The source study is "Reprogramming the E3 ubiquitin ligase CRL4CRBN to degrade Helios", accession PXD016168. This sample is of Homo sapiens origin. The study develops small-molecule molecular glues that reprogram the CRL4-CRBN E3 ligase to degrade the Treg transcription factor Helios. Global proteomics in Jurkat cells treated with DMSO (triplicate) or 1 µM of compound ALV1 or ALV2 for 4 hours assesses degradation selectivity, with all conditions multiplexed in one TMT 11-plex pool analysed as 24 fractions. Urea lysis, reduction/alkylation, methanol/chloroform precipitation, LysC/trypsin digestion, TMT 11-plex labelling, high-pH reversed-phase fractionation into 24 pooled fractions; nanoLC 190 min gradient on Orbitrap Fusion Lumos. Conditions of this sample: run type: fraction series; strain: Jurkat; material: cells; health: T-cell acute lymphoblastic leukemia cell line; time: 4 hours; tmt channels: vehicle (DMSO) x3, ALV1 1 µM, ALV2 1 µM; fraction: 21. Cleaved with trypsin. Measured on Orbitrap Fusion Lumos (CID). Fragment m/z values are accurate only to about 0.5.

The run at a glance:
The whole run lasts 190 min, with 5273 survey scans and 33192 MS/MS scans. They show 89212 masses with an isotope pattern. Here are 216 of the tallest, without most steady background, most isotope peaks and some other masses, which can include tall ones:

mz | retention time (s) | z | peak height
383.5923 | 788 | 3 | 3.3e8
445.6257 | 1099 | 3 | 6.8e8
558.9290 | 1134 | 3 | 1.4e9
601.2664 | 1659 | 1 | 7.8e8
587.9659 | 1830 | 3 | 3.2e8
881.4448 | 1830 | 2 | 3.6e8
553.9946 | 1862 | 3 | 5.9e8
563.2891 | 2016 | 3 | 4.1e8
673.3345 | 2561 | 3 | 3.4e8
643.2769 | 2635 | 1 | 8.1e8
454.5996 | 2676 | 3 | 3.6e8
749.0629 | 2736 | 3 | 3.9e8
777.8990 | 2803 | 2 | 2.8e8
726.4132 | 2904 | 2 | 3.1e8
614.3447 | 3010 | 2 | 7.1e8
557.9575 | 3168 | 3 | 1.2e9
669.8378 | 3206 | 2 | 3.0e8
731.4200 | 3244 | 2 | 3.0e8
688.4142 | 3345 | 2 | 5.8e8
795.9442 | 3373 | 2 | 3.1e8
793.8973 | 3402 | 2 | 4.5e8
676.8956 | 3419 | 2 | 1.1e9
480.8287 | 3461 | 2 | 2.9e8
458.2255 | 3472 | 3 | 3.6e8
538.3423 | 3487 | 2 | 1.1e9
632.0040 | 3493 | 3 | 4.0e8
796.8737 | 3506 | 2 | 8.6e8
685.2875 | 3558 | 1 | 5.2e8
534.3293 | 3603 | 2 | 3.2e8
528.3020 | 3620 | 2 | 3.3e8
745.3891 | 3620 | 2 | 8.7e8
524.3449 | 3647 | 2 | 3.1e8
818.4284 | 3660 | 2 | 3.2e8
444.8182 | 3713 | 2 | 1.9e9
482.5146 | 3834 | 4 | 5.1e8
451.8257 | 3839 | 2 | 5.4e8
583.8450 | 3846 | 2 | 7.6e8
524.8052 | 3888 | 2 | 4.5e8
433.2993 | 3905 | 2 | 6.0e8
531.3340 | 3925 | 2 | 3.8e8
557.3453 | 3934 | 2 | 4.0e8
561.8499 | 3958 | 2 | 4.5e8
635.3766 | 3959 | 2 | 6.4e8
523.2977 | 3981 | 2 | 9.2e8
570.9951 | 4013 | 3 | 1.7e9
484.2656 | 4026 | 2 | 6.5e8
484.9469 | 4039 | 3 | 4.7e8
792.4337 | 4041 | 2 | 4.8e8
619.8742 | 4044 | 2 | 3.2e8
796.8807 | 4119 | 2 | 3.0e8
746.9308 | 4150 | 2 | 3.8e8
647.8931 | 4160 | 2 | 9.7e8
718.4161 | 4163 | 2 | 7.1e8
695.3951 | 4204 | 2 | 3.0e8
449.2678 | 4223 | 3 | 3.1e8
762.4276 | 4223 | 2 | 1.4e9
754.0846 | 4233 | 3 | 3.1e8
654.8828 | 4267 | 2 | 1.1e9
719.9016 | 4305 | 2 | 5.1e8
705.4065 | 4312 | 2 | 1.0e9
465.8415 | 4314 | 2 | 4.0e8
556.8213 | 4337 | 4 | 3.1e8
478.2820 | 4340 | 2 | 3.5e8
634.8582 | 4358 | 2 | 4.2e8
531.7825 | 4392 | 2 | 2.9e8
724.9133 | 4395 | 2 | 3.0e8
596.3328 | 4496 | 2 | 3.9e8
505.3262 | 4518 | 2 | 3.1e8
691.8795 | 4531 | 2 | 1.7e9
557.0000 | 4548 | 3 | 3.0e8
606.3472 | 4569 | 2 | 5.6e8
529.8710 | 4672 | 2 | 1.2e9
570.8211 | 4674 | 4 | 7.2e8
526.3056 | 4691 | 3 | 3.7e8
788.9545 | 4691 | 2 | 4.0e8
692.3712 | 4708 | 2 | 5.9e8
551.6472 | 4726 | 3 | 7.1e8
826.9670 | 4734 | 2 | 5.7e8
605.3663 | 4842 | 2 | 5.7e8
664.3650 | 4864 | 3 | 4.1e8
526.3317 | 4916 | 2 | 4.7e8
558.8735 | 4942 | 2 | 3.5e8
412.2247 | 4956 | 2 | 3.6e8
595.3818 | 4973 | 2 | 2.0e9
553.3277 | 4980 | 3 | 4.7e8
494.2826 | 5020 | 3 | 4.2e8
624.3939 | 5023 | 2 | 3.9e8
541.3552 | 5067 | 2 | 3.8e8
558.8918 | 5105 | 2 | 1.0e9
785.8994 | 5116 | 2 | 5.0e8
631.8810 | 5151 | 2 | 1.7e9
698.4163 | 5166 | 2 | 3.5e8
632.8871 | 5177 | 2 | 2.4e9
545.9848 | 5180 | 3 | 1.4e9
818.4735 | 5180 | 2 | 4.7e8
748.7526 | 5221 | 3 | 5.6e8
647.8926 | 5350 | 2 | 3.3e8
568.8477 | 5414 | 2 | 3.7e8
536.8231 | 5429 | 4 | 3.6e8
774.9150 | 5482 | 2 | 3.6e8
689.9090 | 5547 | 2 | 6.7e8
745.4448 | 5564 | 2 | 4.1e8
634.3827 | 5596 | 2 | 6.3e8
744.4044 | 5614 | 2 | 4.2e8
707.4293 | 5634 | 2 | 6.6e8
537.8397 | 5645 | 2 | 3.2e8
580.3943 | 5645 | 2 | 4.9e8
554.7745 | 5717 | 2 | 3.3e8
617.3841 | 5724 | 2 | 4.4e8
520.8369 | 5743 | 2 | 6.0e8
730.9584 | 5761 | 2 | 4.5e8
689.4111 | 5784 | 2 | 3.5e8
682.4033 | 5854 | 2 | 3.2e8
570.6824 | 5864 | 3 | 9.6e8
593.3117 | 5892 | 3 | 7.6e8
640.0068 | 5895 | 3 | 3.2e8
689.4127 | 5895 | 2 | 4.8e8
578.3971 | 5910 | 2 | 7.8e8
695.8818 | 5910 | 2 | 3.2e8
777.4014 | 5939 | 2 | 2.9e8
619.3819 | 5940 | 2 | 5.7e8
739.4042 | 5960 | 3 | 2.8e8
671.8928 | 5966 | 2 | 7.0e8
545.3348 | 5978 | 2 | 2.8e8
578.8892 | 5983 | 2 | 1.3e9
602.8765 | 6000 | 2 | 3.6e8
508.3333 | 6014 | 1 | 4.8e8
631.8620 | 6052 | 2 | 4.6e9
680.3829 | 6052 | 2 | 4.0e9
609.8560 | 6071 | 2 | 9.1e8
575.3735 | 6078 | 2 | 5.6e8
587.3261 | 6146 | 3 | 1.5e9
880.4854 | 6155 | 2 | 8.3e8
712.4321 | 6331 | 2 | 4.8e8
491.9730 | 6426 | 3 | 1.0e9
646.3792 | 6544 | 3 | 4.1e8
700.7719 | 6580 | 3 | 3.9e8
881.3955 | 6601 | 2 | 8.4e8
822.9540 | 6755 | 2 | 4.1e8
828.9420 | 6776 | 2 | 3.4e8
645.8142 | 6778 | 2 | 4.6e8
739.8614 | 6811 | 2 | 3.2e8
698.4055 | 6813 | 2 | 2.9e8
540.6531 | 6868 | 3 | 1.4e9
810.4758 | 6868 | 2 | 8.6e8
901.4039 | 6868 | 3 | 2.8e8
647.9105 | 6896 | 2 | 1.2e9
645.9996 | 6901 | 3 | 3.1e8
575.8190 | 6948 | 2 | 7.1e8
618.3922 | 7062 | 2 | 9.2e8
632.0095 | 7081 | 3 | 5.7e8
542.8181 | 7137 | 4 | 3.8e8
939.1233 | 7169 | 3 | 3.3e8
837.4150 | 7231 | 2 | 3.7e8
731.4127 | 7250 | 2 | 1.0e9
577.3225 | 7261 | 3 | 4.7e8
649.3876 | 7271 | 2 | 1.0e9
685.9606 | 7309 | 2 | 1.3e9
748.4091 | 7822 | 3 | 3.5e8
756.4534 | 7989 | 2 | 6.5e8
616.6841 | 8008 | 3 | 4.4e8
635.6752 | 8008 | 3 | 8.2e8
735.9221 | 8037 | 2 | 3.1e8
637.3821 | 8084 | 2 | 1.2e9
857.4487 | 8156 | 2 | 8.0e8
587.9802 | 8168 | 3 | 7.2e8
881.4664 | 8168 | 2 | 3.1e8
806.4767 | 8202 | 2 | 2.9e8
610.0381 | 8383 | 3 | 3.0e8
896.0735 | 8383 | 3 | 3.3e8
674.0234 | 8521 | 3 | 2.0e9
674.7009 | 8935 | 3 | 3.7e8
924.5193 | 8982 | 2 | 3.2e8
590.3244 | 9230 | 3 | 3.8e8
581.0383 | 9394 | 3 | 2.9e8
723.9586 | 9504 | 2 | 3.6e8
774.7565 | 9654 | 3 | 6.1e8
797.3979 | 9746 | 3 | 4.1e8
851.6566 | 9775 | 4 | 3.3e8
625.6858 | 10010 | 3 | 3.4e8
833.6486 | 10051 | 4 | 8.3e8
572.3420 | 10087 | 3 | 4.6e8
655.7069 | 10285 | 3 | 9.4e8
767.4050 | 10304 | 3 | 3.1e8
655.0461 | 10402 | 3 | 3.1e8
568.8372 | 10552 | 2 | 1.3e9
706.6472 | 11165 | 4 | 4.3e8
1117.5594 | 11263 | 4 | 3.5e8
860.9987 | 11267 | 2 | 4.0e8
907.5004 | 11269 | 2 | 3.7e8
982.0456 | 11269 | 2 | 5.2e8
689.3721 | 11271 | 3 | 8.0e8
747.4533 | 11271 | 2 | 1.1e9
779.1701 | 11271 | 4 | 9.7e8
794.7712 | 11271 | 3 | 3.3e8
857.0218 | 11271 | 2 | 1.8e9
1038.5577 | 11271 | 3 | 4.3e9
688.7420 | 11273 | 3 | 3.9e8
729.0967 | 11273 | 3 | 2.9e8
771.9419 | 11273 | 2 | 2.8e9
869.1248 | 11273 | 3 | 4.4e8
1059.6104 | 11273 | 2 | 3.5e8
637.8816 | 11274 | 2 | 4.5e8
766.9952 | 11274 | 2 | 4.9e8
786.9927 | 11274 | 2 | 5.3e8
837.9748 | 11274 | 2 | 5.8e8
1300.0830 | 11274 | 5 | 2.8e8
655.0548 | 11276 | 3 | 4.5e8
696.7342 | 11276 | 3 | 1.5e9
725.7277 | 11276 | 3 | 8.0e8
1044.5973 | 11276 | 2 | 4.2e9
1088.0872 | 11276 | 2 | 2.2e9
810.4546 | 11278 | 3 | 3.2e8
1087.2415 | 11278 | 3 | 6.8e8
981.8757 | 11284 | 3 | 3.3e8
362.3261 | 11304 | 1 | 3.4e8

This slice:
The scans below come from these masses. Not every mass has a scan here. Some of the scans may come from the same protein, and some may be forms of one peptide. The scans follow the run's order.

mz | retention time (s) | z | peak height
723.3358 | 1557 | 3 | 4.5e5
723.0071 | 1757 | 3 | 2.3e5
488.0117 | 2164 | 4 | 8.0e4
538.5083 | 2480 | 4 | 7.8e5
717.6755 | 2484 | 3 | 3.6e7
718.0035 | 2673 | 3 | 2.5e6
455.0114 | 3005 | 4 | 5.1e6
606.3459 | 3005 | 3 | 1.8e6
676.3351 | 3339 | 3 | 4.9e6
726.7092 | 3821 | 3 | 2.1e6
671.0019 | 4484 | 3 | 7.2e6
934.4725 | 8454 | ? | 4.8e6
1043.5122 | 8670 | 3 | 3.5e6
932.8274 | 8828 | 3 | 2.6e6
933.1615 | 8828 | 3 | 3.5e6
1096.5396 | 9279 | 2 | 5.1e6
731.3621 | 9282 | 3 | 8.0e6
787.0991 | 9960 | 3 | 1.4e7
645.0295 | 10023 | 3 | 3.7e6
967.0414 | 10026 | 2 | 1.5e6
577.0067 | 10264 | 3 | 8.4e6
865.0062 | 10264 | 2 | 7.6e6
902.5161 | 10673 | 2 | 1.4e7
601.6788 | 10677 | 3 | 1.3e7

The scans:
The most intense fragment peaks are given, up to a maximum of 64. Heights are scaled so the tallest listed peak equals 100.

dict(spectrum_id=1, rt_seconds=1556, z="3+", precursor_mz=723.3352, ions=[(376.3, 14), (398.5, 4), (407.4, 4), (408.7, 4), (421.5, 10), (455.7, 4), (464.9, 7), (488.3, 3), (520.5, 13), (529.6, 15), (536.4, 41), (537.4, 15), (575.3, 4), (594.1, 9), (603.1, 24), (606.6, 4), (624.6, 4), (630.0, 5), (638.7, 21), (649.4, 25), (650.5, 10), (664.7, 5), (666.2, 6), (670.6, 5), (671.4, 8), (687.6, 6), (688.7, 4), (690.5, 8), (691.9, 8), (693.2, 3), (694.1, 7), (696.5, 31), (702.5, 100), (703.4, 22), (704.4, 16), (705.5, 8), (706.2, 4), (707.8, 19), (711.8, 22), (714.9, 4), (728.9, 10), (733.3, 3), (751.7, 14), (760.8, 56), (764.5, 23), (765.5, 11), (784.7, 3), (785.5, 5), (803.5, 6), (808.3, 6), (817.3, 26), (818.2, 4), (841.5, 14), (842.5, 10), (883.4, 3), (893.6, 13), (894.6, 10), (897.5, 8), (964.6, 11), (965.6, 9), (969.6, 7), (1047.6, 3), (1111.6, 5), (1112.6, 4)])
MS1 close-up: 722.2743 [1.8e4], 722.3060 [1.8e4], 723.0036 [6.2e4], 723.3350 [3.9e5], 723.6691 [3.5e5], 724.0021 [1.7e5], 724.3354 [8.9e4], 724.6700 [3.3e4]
Hits:
1) [TMT6plex]-EETN[Deamidated]HSEM[Oxidation]AEDLC[Carbamidomethyl]K[TMT6plex], 90%
Protein: DNA-binding protein Ikaros (IKZF1, Q13422)
Peak assignments: 376.3 (y1); 536.4 (y2); 649.4 (y3); 764.5 (y4); 893.6 (y5); 964.6 (y6); 1111.6 (y7); 488.3 (b2); 841.5 (b5); 421.5 (b5^2); 464.9 (b6^2); 529.6 (b7^2); 603.1 (b8^2); 638.7 (b9^2); 702.5 (b10^2); 760.8 (b11^2); 817.3 (b12^2); 537.4 (y2 M+1); 650.5 (y3 M+1); 765.5 (y4 M+1); 842.5 (b5 M+1); 1112.6 (y7 M+1)

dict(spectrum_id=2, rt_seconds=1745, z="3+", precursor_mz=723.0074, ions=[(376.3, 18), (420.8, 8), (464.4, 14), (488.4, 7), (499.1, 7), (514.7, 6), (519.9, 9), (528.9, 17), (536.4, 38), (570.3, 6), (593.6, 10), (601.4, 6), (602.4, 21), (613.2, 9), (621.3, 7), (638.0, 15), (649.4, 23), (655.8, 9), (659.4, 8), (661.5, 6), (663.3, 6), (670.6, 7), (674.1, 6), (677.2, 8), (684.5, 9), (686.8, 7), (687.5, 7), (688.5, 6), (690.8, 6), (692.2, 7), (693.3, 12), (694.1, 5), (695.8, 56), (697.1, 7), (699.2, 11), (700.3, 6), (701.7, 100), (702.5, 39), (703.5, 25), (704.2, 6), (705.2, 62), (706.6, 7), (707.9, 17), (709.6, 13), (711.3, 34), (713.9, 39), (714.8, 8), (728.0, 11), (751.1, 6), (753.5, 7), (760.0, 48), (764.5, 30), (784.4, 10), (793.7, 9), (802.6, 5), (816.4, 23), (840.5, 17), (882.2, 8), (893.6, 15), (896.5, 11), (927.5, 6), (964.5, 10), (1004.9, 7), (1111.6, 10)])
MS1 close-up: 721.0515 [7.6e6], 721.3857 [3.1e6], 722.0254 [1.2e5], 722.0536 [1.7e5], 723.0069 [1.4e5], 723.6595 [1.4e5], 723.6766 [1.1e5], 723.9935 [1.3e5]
Against scan 1, this peptide measures about 0.98 Da lighter. Recurring here: that scan's b2, y1, y2, y3, y4, y5, y6 and y7.
Hits:
1) [TMT6plex]-EETNHSEM[Oxidation]AEDLC[Carbamidomethyl]K[TMT6plex], 99%
Protein: DNA-binding protein Ikaros (IKZF1, Q13422)
Peak assignments: 376.3 (y1); 536.4 (y2); 649.4 (y3); 764.5 (y4); 893.6 (y5); 964.5 (y6); 1111.6 (y7); 488.4 (b2); 420.8 (b5^2); 927.5 (b6); 464.4 (b6^2); 528.9 (b7^2); 602.4 (b8^2); 638.0 (b9^2); 760.0 (b11^2); 816.4 (b12^2); 519.9 (b7-H2O^2); 593.6 (b8-H2O^2); 693.3 (b10-H2O^2); 840.5 (b5 or y12^2)

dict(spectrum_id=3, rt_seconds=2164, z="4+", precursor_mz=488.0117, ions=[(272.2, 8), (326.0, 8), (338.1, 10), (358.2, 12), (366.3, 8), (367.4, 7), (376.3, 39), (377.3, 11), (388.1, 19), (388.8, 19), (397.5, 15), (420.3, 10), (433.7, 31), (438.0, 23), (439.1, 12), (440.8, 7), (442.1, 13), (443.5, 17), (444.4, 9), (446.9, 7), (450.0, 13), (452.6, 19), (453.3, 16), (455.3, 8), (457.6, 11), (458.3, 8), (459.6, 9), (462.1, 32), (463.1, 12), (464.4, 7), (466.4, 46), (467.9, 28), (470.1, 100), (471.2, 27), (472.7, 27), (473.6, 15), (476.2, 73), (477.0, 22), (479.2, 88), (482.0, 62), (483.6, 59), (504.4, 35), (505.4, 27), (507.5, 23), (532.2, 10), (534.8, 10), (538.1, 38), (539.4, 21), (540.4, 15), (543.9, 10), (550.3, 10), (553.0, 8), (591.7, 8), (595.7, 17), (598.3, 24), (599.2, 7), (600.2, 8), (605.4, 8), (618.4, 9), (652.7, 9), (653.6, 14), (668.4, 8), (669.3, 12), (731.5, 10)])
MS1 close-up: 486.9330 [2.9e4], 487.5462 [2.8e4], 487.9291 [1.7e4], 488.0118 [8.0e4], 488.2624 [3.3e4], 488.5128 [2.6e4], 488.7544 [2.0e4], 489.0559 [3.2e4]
Hits: no peptide assigned

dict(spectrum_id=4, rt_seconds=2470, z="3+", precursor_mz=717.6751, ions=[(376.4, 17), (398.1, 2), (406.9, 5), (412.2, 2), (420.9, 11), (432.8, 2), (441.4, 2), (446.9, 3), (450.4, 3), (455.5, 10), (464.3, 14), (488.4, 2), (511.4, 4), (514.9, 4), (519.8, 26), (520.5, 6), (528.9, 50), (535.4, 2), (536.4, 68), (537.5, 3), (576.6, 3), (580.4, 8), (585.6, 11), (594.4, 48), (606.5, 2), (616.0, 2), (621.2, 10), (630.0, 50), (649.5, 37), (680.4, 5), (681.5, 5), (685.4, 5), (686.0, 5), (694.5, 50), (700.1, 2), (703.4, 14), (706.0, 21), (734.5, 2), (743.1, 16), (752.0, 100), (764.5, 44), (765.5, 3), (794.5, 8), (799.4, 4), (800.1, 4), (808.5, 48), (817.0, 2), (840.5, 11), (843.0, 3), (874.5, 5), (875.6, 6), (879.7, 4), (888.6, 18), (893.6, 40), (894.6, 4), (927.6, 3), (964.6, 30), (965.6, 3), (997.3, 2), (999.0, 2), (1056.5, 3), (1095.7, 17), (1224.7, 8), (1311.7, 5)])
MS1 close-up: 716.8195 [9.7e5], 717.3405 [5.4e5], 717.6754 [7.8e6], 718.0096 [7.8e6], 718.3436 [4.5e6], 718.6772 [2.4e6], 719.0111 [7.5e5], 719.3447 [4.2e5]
Compared with scan 2, this peptide measures about 16.00 Da lighter. The peaks in common include scan 2's b6^2, b7^2, y1, y2, y3, y4, y5 and y6. Shifted by that mass, divided by the ion's charge: scan 2's b8^2 to 594.4, b9^2 to 630.0, b11^2 to 752.0, b12^2 to 808.5, y7 to 1095.7.
Hits:
1) [TMT6plex]-EETNHSEMAEDLC[Carbamidomethyl]K[TMT6plex], 99%
Protein: DNA-binding protein Ikaros (IKZF1, Q13422)
Peak assignments: 376.4 (y1); 536.4 (y2); 649.5 (y3); 764.5 (y4); 893.6 (y5); 964.6 (y6); 1095.7 (y7); 1224.7 (y8); 1311.7 (y9); 488.4 (b2); 703.4 (b4); 840.5 (b5); 420.9 (b5^2); 927.6 (b6); 464.3 (b6^2); 1056.5 (b7); 528.9 (b7^2); 594.4 (b8^2); 630.0 (b9^2); 694.5 (b10^2); 752.0 (b11^2); 808.5 (b12^2); 888.6 (b13^2); 875.6 (y5-H2O); 455.5 (b6-H2O^2); 519.8 (b7-H2O^2); 585.6 (b8-H2O^2); 621.2 (b9-H2O^2); 743.1 (b11-H2O^2); 537.5 (y2 M+1); 765.5 (y4 M+1); 894.6 (y5 M+1); 965.6 (y6 M+1)

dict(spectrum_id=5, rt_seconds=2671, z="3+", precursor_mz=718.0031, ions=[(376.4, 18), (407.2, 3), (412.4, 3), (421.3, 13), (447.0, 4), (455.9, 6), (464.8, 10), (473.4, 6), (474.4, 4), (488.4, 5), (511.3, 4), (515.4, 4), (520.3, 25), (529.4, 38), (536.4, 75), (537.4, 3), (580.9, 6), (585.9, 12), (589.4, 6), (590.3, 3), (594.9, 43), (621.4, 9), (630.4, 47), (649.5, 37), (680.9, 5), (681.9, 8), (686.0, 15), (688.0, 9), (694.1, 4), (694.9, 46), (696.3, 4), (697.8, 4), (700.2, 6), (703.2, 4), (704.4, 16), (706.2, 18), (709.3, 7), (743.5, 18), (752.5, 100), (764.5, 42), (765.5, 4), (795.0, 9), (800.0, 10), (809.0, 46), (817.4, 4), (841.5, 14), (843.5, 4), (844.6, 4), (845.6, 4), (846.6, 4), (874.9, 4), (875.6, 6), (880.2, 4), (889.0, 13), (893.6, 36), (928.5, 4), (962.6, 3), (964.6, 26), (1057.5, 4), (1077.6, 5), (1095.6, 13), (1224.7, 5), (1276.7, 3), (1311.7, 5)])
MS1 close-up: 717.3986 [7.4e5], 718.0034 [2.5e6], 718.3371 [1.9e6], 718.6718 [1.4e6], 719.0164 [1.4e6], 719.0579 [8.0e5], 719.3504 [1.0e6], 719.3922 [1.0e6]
Relative to scan 4, this peptide measures about 0.98 Da heavier. Shared peaks include that scan's y2, y3, y4, y5, y6, y7, y8 and y9.
Hits:
1) [TMT6plex]-EETN[Deamidated]HSEMAEDLC[Carbamidomethyl]K[TMT6plex], 95%
Protein: DNA-binding protein Ikaros (IKZF1, Q13422)
Peak assignments: 376.4 (y1); 536.4 (y2); 649.5 (y3); 764.5 (y4); 893.6 (y5); 964.6 (y6); 1095.6 (y7); 1224.7 (y8); 1311.7 (y9); 488.4 (b2); 589.4 (b3); 704.4 (b4); 841.5 (b5); 421.3 (b5^2); 928.5 (b6); 464.8 (b6^2); 1057.5 (b7); 529.4 (b7^2); 594.9 (b8^2); 630.4 (b9^2); 694.9 (b10^2); 752.5 (b11^2); 809.0 (b12^2); 875.6 (y5-H2O); 1077.6 (y7-H2O); 520.3 (b7-H2O^2); 585.9 (b8-H2O^2); 621.4 (b9-H2O^2); 686.0 (b10-H2O^2); 743.5 (b11-H2O^2); 800.0 (b12-H2O^2); 537.4 (y2 M+1); 765.5 (y4 M+1)

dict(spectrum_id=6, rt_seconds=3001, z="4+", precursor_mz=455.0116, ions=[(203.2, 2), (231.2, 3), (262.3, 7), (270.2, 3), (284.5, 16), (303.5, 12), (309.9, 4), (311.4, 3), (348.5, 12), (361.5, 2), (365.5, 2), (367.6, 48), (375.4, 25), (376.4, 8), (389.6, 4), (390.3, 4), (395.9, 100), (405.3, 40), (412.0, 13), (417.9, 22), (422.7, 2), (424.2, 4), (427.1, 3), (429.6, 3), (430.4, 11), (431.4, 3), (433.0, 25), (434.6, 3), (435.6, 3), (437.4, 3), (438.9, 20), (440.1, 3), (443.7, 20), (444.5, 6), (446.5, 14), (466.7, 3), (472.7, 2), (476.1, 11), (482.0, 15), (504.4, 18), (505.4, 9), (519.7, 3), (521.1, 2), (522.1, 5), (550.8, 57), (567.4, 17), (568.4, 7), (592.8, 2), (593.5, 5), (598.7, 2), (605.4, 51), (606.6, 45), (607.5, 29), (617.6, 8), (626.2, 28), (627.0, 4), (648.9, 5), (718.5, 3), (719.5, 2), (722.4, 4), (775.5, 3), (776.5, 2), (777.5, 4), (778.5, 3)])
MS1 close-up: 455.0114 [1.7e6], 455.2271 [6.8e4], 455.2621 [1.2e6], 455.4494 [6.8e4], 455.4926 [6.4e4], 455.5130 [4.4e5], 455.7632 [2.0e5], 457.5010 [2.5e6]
Hits:
1) [TMT6plex]-SLHPIHQGITELSR, 99%
Protein: Kinetochore-associated protein DSN1 homolog (DSN1, Q9H410)
Peak assignments: 262.3 (y2); 375.4 (y3); 504.4 (y4); 605.4 (y5); 303.5 (y5^2); 718.5 (y6); 775.5 (y7); 626.2 (y11^2); 417.9 (y11^3); 430.4 (b2); 567.4 (b3); 284.5 (b3^2); 777.5 (b5); 348.5 (b7^3); 550.8 (b8^2); 367.6 (b8^3); 405.3 (b9^3); 438.9 (b10^3); 482.0 (b11^3); 376.4 (y3 M+1); 431.4 (b2 M+1)

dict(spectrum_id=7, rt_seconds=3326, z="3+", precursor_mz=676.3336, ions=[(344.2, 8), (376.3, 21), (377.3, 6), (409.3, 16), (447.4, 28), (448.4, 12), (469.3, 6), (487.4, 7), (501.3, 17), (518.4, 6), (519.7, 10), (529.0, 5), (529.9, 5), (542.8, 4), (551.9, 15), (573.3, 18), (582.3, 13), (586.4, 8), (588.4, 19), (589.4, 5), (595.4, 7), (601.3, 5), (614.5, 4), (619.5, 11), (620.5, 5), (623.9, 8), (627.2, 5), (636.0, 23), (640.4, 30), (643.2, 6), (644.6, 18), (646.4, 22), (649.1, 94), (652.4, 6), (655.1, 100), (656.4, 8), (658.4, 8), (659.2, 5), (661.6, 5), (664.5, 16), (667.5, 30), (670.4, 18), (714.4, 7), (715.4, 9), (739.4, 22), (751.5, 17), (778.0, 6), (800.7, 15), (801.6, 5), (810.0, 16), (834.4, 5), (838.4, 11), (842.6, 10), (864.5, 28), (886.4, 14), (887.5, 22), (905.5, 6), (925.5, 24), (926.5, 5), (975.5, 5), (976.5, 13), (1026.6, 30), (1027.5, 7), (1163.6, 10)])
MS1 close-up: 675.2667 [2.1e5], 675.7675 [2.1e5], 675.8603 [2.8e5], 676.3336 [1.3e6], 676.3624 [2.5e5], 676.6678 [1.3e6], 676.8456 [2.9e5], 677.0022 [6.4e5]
Hits:
1) [TMT6plex]-NPM[Oxidation]YIHTSVSQDFSR, 99%
Protein: Sex comb on midleg-like protein 2 (SCML2, Q9UQR0)
Peak assignments: 409.3 (y3); 652.4 (y5); 739.4 (y6); 838.4 (y7); 925.5 (y8); 1026.6 (y9); 1163.6 (y10); 582.3 (y10^2); 842.6 (y14^2); 344.2 (b1); 588.4 (b3); 751.5 (b4); 864.5 (b5); 501.3 (b6^2); 551.9 (b7^2); 595.4 (b8^2); 810.0 (b12^2); 573.3 (y10-H2O^2); 542.8 (b7-H2O^2); 586.4 (b8-H2O^2); 636.0 (b9-H2O^2); 670.4 (precursor-H2O^3); 589.4 (b3 M+1); 926.5 (y8 M+1); 1027.5 (y9 M+1)

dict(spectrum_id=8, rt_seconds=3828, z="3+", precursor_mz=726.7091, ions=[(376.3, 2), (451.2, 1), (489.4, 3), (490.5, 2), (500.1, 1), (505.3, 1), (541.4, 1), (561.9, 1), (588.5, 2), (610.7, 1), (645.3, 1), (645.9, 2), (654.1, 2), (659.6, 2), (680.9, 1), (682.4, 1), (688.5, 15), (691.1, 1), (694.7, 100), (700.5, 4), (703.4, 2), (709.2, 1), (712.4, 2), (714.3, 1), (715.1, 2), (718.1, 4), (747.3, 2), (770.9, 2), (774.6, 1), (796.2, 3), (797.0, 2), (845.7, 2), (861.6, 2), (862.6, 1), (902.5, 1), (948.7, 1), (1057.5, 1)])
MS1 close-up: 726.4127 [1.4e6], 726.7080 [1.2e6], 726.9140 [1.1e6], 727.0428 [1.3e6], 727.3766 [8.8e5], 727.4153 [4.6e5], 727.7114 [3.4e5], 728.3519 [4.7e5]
Hits:
1) [TMT6plex]-QNS[Phospho]LHGSFHSADVLK[TMT6plex], 90%
Protein: BMP-2-inducible protein kinase (BMP2K, Q9NSY1)
Peak assignments: 376.3 (y1); 489.4 (y2); 861.6 (y6); 654.1 (b10-H3PO4^2); 747.3 (b12-H3PO4^2); 862.6 (y6 M+1)

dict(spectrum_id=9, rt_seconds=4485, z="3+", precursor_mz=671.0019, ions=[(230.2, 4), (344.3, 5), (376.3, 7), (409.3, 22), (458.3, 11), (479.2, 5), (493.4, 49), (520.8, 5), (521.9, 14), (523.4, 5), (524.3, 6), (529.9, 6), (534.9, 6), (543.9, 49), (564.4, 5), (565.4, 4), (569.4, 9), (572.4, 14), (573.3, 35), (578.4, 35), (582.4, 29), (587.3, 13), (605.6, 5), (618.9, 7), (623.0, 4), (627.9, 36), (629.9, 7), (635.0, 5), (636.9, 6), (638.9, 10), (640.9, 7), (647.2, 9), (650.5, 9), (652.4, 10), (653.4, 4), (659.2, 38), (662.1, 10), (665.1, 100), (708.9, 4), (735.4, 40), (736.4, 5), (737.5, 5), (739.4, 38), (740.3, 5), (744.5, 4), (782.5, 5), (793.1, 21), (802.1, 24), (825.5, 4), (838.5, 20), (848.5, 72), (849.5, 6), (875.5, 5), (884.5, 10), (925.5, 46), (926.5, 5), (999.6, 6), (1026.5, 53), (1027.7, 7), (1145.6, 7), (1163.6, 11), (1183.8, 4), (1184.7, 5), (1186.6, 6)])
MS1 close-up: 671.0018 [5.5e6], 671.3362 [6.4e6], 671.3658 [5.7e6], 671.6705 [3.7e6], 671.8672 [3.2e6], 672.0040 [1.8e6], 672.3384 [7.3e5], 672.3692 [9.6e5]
Against scan 7, this peptide measures about 16.00 Da lighter. Shared peaks include that scan's y3, y5, y6, y7, y8, y9, y10 and y10^2. Shifted by that mass, divided by the ion's charge: that scan's b3 to 572.4, b4 to 735.4, b5 to 848.5, b6^2 to 493.4, b7^2 to 543.9.
Hits:
1) [TMT6plex]-NPMYIHTSVSQDFSR, 99%
Protein: Sex comb on midleg-like protein 2 (SCML2, Q9UQR0)
Peak assignments: 409.3 (y3); 524.3 (y4); 652.4 (y5); 739.4 (y6); 838.5 (y7); 925.5 (y8); 1026.5 (y9); 1163.6 (y10); 582.4 (y10^2); 638.9 (y11^2); 344.3 (b1); 572.4 (b3); 735.4 (b4); 848.5 (b5); 493.4 (b6^2); 543.9 (b7^2); 587.3 (b8^2); 636.9 (b9^2); 744.5 (b11^2); 802.1 (b12^2); 875.5 (b13^2); 573.3 (y10-H2O^2); 629.9 (y11-H2O^2); 825.5 (y14-H2O^2); 578.4 (b8-H2O^2); 627.9 (b9-H2O^2); 793.1 (b12-H2O^2); 665.1 (precursor-H2O^3); 653.4 (y5 M+1); 736.4 (b4 M+1); 740.3 (y6 M+1); 849.5 (b5 M+1); 926.5 (y8 M+1); 1027.7 (y9 M+1)

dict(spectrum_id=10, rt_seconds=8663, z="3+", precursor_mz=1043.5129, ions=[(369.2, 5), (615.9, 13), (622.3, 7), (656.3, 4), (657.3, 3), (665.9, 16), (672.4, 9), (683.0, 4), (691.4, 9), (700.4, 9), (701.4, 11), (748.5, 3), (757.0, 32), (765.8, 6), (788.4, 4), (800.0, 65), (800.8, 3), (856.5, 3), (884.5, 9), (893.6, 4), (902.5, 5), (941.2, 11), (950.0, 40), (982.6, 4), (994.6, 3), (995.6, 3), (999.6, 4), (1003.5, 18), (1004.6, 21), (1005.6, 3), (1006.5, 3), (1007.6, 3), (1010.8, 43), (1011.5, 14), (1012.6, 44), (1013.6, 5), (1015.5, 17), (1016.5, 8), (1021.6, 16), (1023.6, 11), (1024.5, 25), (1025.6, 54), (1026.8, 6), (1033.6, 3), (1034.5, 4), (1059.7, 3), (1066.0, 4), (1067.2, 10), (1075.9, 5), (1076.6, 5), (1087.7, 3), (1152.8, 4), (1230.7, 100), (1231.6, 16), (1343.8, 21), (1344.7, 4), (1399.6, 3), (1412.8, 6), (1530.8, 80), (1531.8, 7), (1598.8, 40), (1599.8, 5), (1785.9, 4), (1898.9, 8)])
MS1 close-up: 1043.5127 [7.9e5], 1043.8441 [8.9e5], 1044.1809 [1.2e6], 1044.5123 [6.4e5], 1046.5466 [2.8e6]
Hits:
1) [TMT6plex]-DC[Carbamidomethyl]PVSNINNSSIPSALPEPMTASEAAAR, 90%
Protein: BMP-2-inducible protein kinase (BMP2K, Q9NSY1)
Peak assignments: 1004.6 (y10); 1230.7 (y12); 615.9 (y12^2); 1343.8 (y13); 672.4 (y13^2); 1598.8 (y16); 800.0 (y16^2); 856.5 (y17^2); 701.4 (b4); 788.4 (b5); 902.5 (b6); 1015.5 (b7); 622.3 (b9^2); 665.9 (b10^2); 1530.8 (b12); 1785.9 (b15); 893.6 (b15^2); 1898.9 (b16); 950.0 (b16^2); 1399.6 (b11-H2O); 941.2 (b16-H2O^2); 884.5 (b6-H2O or b15-H2O^2); 1005.6 (y10 M+1); 1016.5 (b7 M+1); 1231.6 (y12 M+1); 1344.7 (y13 M+1); 1531.8 (b12 M+1); 1599.8 (y16 M+1)

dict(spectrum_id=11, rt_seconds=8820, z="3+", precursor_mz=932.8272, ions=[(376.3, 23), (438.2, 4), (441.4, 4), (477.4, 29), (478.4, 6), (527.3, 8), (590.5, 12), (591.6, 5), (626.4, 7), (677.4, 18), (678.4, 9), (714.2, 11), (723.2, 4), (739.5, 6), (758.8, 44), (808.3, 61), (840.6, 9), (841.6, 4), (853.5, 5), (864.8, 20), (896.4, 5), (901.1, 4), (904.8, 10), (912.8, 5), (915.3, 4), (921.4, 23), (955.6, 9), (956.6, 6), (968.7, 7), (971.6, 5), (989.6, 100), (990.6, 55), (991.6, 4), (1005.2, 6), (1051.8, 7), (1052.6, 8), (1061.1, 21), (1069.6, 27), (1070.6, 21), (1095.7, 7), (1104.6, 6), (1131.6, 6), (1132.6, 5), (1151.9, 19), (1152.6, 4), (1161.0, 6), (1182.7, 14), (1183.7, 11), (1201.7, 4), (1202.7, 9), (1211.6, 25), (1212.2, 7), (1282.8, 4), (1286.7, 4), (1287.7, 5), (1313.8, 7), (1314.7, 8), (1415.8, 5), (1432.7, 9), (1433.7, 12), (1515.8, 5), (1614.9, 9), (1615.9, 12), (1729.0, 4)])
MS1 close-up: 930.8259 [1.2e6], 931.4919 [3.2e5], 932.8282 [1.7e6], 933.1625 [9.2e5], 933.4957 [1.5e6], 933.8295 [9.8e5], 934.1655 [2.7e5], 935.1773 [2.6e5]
Hits:
1) [TMT6plex]-STQEQSVPAESAAVLNDYSLTK[TMT6plex], 99%
Protein: Zinc finger protein Aiolos (IKZF3, Q9UKT9)
Peak assignments: 376.3 (y1); 477.4 (y2); 590.5 (y3); 677.4 (y4); 840.6 (y5); 955.6 (y6); 1069.6 (y7); 1182.7 (y8); 904.8 (y15^2); 989.6 (b7); 1286.7 (b10); 1515.8 (b13); 758.8 (b13^2); 1614.9 (b14); 808.3 (b14^2); 864.8 (b15^2); 921.4 (b16^2); 1211.6 (b21^2); 971.6 (b7-H2O); 714.2 (b12-H2O^2); 591.6 (y3 M+1); 678.4 (y4 M+1); 841.6 (y5 M+1); 956.6 (y6 M+1); 990.6 (b7 M+1); 1070.6 (y7 M+1); 1183.7 (y8 M+1)

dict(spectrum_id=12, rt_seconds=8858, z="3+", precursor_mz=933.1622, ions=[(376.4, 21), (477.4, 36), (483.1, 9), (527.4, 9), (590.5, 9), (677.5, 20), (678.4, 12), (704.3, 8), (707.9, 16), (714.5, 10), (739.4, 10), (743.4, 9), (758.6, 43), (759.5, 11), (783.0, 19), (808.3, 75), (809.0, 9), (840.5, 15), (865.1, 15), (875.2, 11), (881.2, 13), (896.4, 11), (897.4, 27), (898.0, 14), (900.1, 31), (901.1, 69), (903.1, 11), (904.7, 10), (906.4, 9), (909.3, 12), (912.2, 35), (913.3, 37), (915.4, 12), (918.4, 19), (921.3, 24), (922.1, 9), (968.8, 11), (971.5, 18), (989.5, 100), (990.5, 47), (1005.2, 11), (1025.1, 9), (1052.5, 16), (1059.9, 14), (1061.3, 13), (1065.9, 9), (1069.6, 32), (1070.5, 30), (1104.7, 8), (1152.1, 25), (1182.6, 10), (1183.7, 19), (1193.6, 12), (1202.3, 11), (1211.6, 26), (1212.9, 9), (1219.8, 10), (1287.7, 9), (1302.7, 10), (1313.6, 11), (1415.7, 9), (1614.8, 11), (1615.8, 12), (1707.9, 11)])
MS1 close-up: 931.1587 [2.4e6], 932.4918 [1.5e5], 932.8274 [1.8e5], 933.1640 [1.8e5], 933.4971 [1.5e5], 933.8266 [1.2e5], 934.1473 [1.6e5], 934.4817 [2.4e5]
Hits:
1) [TMT6plex]-STQEQSVPAESAAVLNDYSLTK[TMT6plex] at M+1, 70%
2) [TMT6plex]-STQEQ[Deamidated]SVPAESAAVLNDYSLTK[TMT6plex], 10%
Protein: Zinc finger protein Aiolos (IKZF3, Q9UKT9), if the peptide is right
Peak assignments (first sequence): 376.4 (y1); 477.4 (y2); 590.5 (y3); 677.5 (y4); 840.5 (y5); 1069.6 (y7); 1182.6 (y8); 904.7 (y15^2); 989.5 (b7); 758.6 (b13^2); 1614.8 (b14); 808.3 (b14^2); 971.5 (b7-H2O); 1202.3 (b21-H2O^2); 990.5 (b7 M+1); 1615.8 (b14 M+1)

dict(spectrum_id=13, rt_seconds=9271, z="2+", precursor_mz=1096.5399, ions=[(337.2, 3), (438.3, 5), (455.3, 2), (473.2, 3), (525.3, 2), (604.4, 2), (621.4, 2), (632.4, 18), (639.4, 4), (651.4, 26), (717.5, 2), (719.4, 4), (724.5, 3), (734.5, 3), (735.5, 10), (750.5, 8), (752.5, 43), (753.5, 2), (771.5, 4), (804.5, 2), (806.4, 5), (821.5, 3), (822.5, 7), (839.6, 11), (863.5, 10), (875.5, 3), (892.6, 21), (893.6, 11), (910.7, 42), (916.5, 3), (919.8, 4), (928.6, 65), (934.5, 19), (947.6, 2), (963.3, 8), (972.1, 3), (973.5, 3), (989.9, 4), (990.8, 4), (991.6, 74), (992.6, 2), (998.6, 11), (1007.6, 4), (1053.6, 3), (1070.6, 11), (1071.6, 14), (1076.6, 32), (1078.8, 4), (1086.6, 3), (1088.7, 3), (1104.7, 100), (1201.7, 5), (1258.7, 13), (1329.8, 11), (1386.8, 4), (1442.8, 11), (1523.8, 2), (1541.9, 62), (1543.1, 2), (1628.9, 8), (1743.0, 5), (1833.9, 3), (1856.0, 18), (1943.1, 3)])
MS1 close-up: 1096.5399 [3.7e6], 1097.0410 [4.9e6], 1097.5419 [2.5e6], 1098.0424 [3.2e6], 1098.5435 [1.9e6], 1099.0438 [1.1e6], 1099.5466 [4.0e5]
Hits:
1) [TMT6plex]-EGTDSSQGIPQLVSNISAC[Carbamidomethyl], 99%
Protein: T-complex protein 1 subunit eta (CCT7, Q99832)
Peak assignments: 337.2 (y3); 651.4 (y6); 750.5 (y7); 863.5 (y8); 1088.7 (y10); 1258.7 (y12); 1386.8 (y13); 1833.9 (y18); 632.4 (b4); 719.4 (b5); 806.4 (b6); 934.5 (b7); 1104.7 (b9); 1329.8 (b11); 1442.8 (b12); 1541.9 (b13); 1628.9 (b14); 1743.0 (b15); 1856.0 (b16); 1943.1 (b17); 1070.6 (y10-H2O); 1071.6 (y10-NH3); 916.5 (b7-H2O); 1086.6 (b9-H2O); 1523.8 (b13-H2O); 604.4 (a4); 1076.6 (a9); 991.6 (y9 or b8); 1543.1 (b13 M+1)

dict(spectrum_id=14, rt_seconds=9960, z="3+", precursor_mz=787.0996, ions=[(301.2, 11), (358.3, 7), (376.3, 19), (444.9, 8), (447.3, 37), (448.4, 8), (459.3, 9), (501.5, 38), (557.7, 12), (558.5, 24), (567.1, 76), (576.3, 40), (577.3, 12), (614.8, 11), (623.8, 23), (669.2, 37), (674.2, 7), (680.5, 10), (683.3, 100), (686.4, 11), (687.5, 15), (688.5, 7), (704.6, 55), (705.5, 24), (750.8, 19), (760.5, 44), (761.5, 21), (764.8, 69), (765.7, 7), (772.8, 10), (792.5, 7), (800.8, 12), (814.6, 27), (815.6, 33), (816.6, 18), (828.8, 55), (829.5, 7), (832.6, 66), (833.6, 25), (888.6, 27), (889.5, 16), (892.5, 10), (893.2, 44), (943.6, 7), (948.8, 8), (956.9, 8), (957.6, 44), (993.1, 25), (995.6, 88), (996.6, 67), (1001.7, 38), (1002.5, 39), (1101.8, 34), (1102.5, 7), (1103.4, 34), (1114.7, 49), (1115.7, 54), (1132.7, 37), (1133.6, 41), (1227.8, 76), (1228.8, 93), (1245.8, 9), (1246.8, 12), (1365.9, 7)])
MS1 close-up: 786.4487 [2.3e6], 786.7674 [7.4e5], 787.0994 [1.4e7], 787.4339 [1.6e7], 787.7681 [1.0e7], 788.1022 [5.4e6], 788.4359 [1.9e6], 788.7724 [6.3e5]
Hits:
1) [TMT6plex]-QTWDQLLLHYQQEAK[TMT6plex], 99%
Protein: Kinetochore-associated protein DSN1 homolog (DSN1, Q9H410)
Peak assignments: 376.3 (y1); 447.3 (y2); 576.3 (y3); 704.6 (y4); 832.6 (y5); 995.6 (y6); 1132.7 (y7); 567.1 (y7^2); 1245.8 (y8); 623.8 (y8^2); 800.8 (y11^2); 1001.7 (y14^2); 459.3 (b2); 760.5 (b4); 888.6 (b5); 444.9 (b5^2); 1114.7 (b7); 1227.8 (b8); 683.3 (b9^2); 764.8 (b10^2); 828.8 (b11^2); 892.5 (b12^2); 956.9 (b13^2); 686.4 (y4-H2O); 687.5 (y4-NH3); 815.6 (y5-NH3); 448.4 (y2 M+1); 577.3 (y3 M+1); 688.5 (y4-NH3 M+1); 705.5 (y4 M+1); 761.5 (b4 M+1); 816.6 (y5-NH3 M+1); 833.6 (y5 M+1); 889.5 (b5 M+1); 996.6 (y6 M+1)

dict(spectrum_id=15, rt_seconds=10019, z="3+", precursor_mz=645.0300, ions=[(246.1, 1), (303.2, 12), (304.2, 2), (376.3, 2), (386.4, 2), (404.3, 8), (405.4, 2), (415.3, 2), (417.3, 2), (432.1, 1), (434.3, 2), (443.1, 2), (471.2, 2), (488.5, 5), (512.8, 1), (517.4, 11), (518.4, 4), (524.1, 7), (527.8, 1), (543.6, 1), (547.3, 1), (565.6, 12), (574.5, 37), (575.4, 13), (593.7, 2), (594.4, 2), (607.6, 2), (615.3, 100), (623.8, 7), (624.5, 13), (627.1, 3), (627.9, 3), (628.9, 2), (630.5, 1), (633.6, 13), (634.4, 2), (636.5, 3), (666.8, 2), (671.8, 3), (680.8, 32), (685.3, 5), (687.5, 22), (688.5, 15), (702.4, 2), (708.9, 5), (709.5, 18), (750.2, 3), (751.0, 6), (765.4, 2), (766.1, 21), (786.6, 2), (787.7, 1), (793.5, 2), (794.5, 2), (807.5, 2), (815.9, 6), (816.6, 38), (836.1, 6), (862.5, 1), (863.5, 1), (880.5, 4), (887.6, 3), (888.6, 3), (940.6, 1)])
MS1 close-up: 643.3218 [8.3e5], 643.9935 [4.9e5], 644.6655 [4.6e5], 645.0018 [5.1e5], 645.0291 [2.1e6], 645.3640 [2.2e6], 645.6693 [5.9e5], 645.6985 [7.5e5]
Hits:
1) [TMT6plex]-NATSVC[Carbamidomethyl]IATVIGITGAR, 99%
Protein: Sex comb on midleg-like protein 2 (SCML2, Q9UQR0)
Peak assignments: 303.2 (y3); 404.3 (y4); 517.4 (y5); 687.5 (y7); 887.6 (y9); 524.1 (b8^2); 623.8 (b10^2); 680.8 (b11^2); 751.0 (y15-H2O^2); 565.6 (b9-H2O^2); 615.3 (b10-H2O^2); 574.5 (y6 or b9^2); 405.4 (y4 M+1); 518.4 (y5 M+1)

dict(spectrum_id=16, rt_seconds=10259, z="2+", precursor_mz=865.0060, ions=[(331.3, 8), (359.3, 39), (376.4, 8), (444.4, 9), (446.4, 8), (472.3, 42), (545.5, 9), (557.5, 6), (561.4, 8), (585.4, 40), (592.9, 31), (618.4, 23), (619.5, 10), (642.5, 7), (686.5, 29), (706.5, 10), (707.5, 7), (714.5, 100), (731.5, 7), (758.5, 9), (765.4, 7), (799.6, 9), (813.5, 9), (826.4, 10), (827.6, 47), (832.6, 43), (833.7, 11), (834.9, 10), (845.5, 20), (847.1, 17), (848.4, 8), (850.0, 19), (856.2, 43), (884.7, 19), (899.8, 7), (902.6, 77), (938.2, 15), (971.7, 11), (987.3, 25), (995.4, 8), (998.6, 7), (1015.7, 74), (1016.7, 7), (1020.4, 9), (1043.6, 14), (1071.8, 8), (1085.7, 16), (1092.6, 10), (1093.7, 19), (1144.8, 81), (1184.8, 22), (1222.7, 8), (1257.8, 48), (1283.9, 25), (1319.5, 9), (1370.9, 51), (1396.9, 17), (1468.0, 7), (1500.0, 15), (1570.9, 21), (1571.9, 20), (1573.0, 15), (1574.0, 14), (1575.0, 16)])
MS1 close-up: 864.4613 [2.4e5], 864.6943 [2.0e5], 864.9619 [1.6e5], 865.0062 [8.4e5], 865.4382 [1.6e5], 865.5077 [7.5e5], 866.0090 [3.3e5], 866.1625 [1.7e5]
Hits:
1) [TMT6plex]-ELLELGSNVVIASR, 99%
Protein: Peroxisomal trans-2-enoyl-CoA reductase (PECR, Q9BY49)
Peak assignments: 446.4 (y4); 545.5 (y5); 758.5 (y7); 845.5 (y8); 902.6 (y9); 1015.7 (y10); 1144.8 (y11); 1257.8 (y12); 1370.9 (y13); 359.3 (b1); 472.3 (b2); 585.4 (b3); 714.5 (b4); 827.6 (b5); 884.7 (b6); 971.7 (b7); 1085.7 (b8); 1184.8 (b9); 1283.9 (b10); 1396.9 (b11); 1468.0 (b12); 998.6 (y10-NH3); 331.3 (a1); 444.4 (a2); 557.5 (a3); 686.5 (a4); 799.6 (a5); 856.2 (precursor-H2O^2); 1016.7 (y10 M+1)

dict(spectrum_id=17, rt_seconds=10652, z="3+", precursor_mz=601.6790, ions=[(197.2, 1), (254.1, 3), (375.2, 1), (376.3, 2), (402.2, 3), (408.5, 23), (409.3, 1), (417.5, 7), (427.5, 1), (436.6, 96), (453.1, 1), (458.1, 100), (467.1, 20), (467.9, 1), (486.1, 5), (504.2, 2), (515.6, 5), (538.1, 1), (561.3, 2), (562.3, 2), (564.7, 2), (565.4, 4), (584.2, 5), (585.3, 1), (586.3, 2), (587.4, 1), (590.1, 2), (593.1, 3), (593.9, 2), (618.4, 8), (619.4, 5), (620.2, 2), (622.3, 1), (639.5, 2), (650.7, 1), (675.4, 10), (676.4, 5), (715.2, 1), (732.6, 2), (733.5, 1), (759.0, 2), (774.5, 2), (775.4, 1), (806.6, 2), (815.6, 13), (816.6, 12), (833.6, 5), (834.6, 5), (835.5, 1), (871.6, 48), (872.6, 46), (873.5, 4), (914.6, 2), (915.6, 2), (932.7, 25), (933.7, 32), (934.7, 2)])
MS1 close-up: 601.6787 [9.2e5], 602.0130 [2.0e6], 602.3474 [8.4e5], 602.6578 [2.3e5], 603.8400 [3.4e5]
Hits:
1) [TMT6plex]-EIFLTVPVGGGESLR, 99%
Protein: Borealin (CDCA8, Q53HL2)
Peak assignments: 561.3 (y5); 618.4 (y6); 675.4 (y7); 774.5 (y8); 871.6 (y9); 436.6 (y9^2); 486.1 (y10^2); 593.1 (y12^2); 833.6 (b5); 932.7 (b6); 467.1 (b6^2); 515.6 (b7^2); 815.6 (b5-H2O); 408.5 (b5-H2O^2); 676.4 (y7 M+1)

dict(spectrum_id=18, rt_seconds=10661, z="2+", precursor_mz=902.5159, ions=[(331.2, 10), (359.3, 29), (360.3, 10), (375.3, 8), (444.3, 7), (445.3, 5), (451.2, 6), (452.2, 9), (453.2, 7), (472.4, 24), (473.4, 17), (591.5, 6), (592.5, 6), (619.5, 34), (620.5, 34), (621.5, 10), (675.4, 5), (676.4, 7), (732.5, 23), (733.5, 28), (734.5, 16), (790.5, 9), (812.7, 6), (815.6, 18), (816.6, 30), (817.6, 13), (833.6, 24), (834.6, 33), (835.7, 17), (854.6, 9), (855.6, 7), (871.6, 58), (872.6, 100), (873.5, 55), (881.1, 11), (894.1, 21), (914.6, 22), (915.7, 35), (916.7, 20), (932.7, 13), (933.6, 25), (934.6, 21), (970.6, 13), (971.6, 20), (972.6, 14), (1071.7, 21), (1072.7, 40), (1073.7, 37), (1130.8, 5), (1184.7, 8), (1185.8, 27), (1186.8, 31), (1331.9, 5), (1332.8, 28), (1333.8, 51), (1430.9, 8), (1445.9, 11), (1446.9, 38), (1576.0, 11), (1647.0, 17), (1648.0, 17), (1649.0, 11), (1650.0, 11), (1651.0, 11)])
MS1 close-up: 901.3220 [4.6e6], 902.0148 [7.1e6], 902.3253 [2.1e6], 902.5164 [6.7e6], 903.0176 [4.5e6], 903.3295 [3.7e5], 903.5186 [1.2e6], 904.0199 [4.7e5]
Hits:
1) [TMT6plex]-EIFLTVPVGGGESLR at M+1, 99%
Protein: Borealin (CDCA8, Q53HL2)
Peak assignments: 375.3 (y3); 675.4 (y7); 871.6 (y9); 970.6 (y10); 1071.7 (y11); 1184.7 (y12); 1331.9 (y13); 359.3 (b1); 472.4 (b2); 619.5 (b3); 732.5 (b4); 833.6 (b5); 932.7 (b6); 1185.8 (b9); 854.6 (y9-NH3); 815.6 (b5-H2O); 914.6 (b6-H2O); 331.2 (a1); 444.3 (a2); 591.5 (a3); 360.3 (b1 M+1)

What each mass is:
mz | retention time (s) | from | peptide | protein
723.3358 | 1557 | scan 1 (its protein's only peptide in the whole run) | [TMT6plex]-EETN[Deamidated]HSEM[Oxidation]AEDLC[Carbamidomethyl]K[TMT6plex] | IKZF1 (rests on one peptide)
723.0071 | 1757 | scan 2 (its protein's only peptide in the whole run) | [TMT6plex]-EETNHSEM[Oxidation]AEDLC[Carbamidomethyl]K[TMT6plex] | IKZF1 (rests on one peptide)
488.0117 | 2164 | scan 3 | not assigned | -
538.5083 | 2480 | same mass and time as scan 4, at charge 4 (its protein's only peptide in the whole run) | [TMT6plex]-EETNHSEMAEDLC[Carbamidomethyl]K[TMT6plex] | IKZF1 (rests on one peptide)
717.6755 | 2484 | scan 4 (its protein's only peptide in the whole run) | [TMT6plex]-EETNHSEMAEDLC[Carbamidomethyl]K[TMT6plex] | IKZF1 (rests on one peptide)
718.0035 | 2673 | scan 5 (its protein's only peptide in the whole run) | [TMT6plex]-EETN[Deamidated]HSEMAEDLC[Carbamidomethyl]K[TMT6plex] | IKZF1 (rests on one peptide)
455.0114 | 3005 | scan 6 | [TMT6plex]-SLHPIHQGITELSR | DSN1
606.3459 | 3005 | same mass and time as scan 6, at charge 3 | [TMT6plex]-SLHPIHQGITELSR | DSN1
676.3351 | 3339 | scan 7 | [TMT6plex]-NPM[Oxidation]YIHTSVSQDFSR | SCML2
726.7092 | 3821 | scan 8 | [TMT6plex]-QNS[Phospho]LHGSFHSADVLK[TMT6plex] | BMP2K
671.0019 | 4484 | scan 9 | [TMT6plex]-NPMYIHTSVSQDFSR | SCML2
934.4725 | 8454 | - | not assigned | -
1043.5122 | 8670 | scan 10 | [TMT6plex]-DC[Carbamidomethyl]PVSNINNSSIPSALPEPMTASEAAAR | BMP2K
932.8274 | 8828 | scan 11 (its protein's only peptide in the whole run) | [TMT6plex]-STQEQSVPAESAAVLNDYSLTK[TMT6plex] | IKZF3 (rests on one peptide)
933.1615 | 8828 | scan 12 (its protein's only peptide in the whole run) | [TMT6plex]-STQEQSVPAESAAVLNDYSLTK[TMT6plex] at M+1 (uncertain) | IKZF3, if the peptide is right (rests on one peptide)
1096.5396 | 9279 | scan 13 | [TMT6plex]-EGTDSSQGIPQLVSNISAC[Carbamidomethyl] | CCT7
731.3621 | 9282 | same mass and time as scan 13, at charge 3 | [TMT6plex]-EGTDSSQGIPQLVSNISAC[Carbamidomethyl] | CCT7
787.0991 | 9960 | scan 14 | [TMT6plex]-QTWDQLLLHYQQEAK[TMT6plex] | DSN1
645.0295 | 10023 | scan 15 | [TMT6plex]-NATSVC[Carbamidomethyl]IATVIGITGAR | SCML2
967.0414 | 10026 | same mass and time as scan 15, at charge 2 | [TMT6plex]-NATSVC[Carbamidomethyl]IATVIGITGAR | SCML2
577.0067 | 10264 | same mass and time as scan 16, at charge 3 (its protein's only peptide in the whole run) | [TMT6plex]-ELLELGSNVVIASR | PECR (rests on one peptide)
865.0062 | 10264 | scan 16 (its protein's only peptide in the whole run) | [TMT6plex]-ELLELGSNVVIASR | PECR (rests on one peptide)
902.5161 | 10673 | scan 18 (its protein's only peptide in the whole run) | [TMT6plex]-EIFLTVPVGGGESLR at M+1 | CDCA8 (rests on one peptide)
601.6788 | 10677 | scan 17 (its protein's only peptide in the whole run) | [TMT6plex]-EIFLTVPVGGGESLR | CDCA8 (rests on one peptide)

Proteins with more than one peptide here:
- Scans 6 and 14: 2 peptides of Kinetochore-associated protein DSN1 homolog (DSN1, Q9H410). These scans cover residues 109-122 and 223-237 of its 356 residues.
- Scans 7, 9 and 15: 2 peptides of Sex comb on midleg-like protein 2 (SCML2, Q9UQR0). These scans cover residues 76-92 and 561-575 of its 700 residues.
- Scans 8 and 10: 2 peptides of BMP-2-inducible protein kinase (BMP2K, Q9NSY1). These scans cover residues 322-349 and 1105-1119 of its 1161 residues.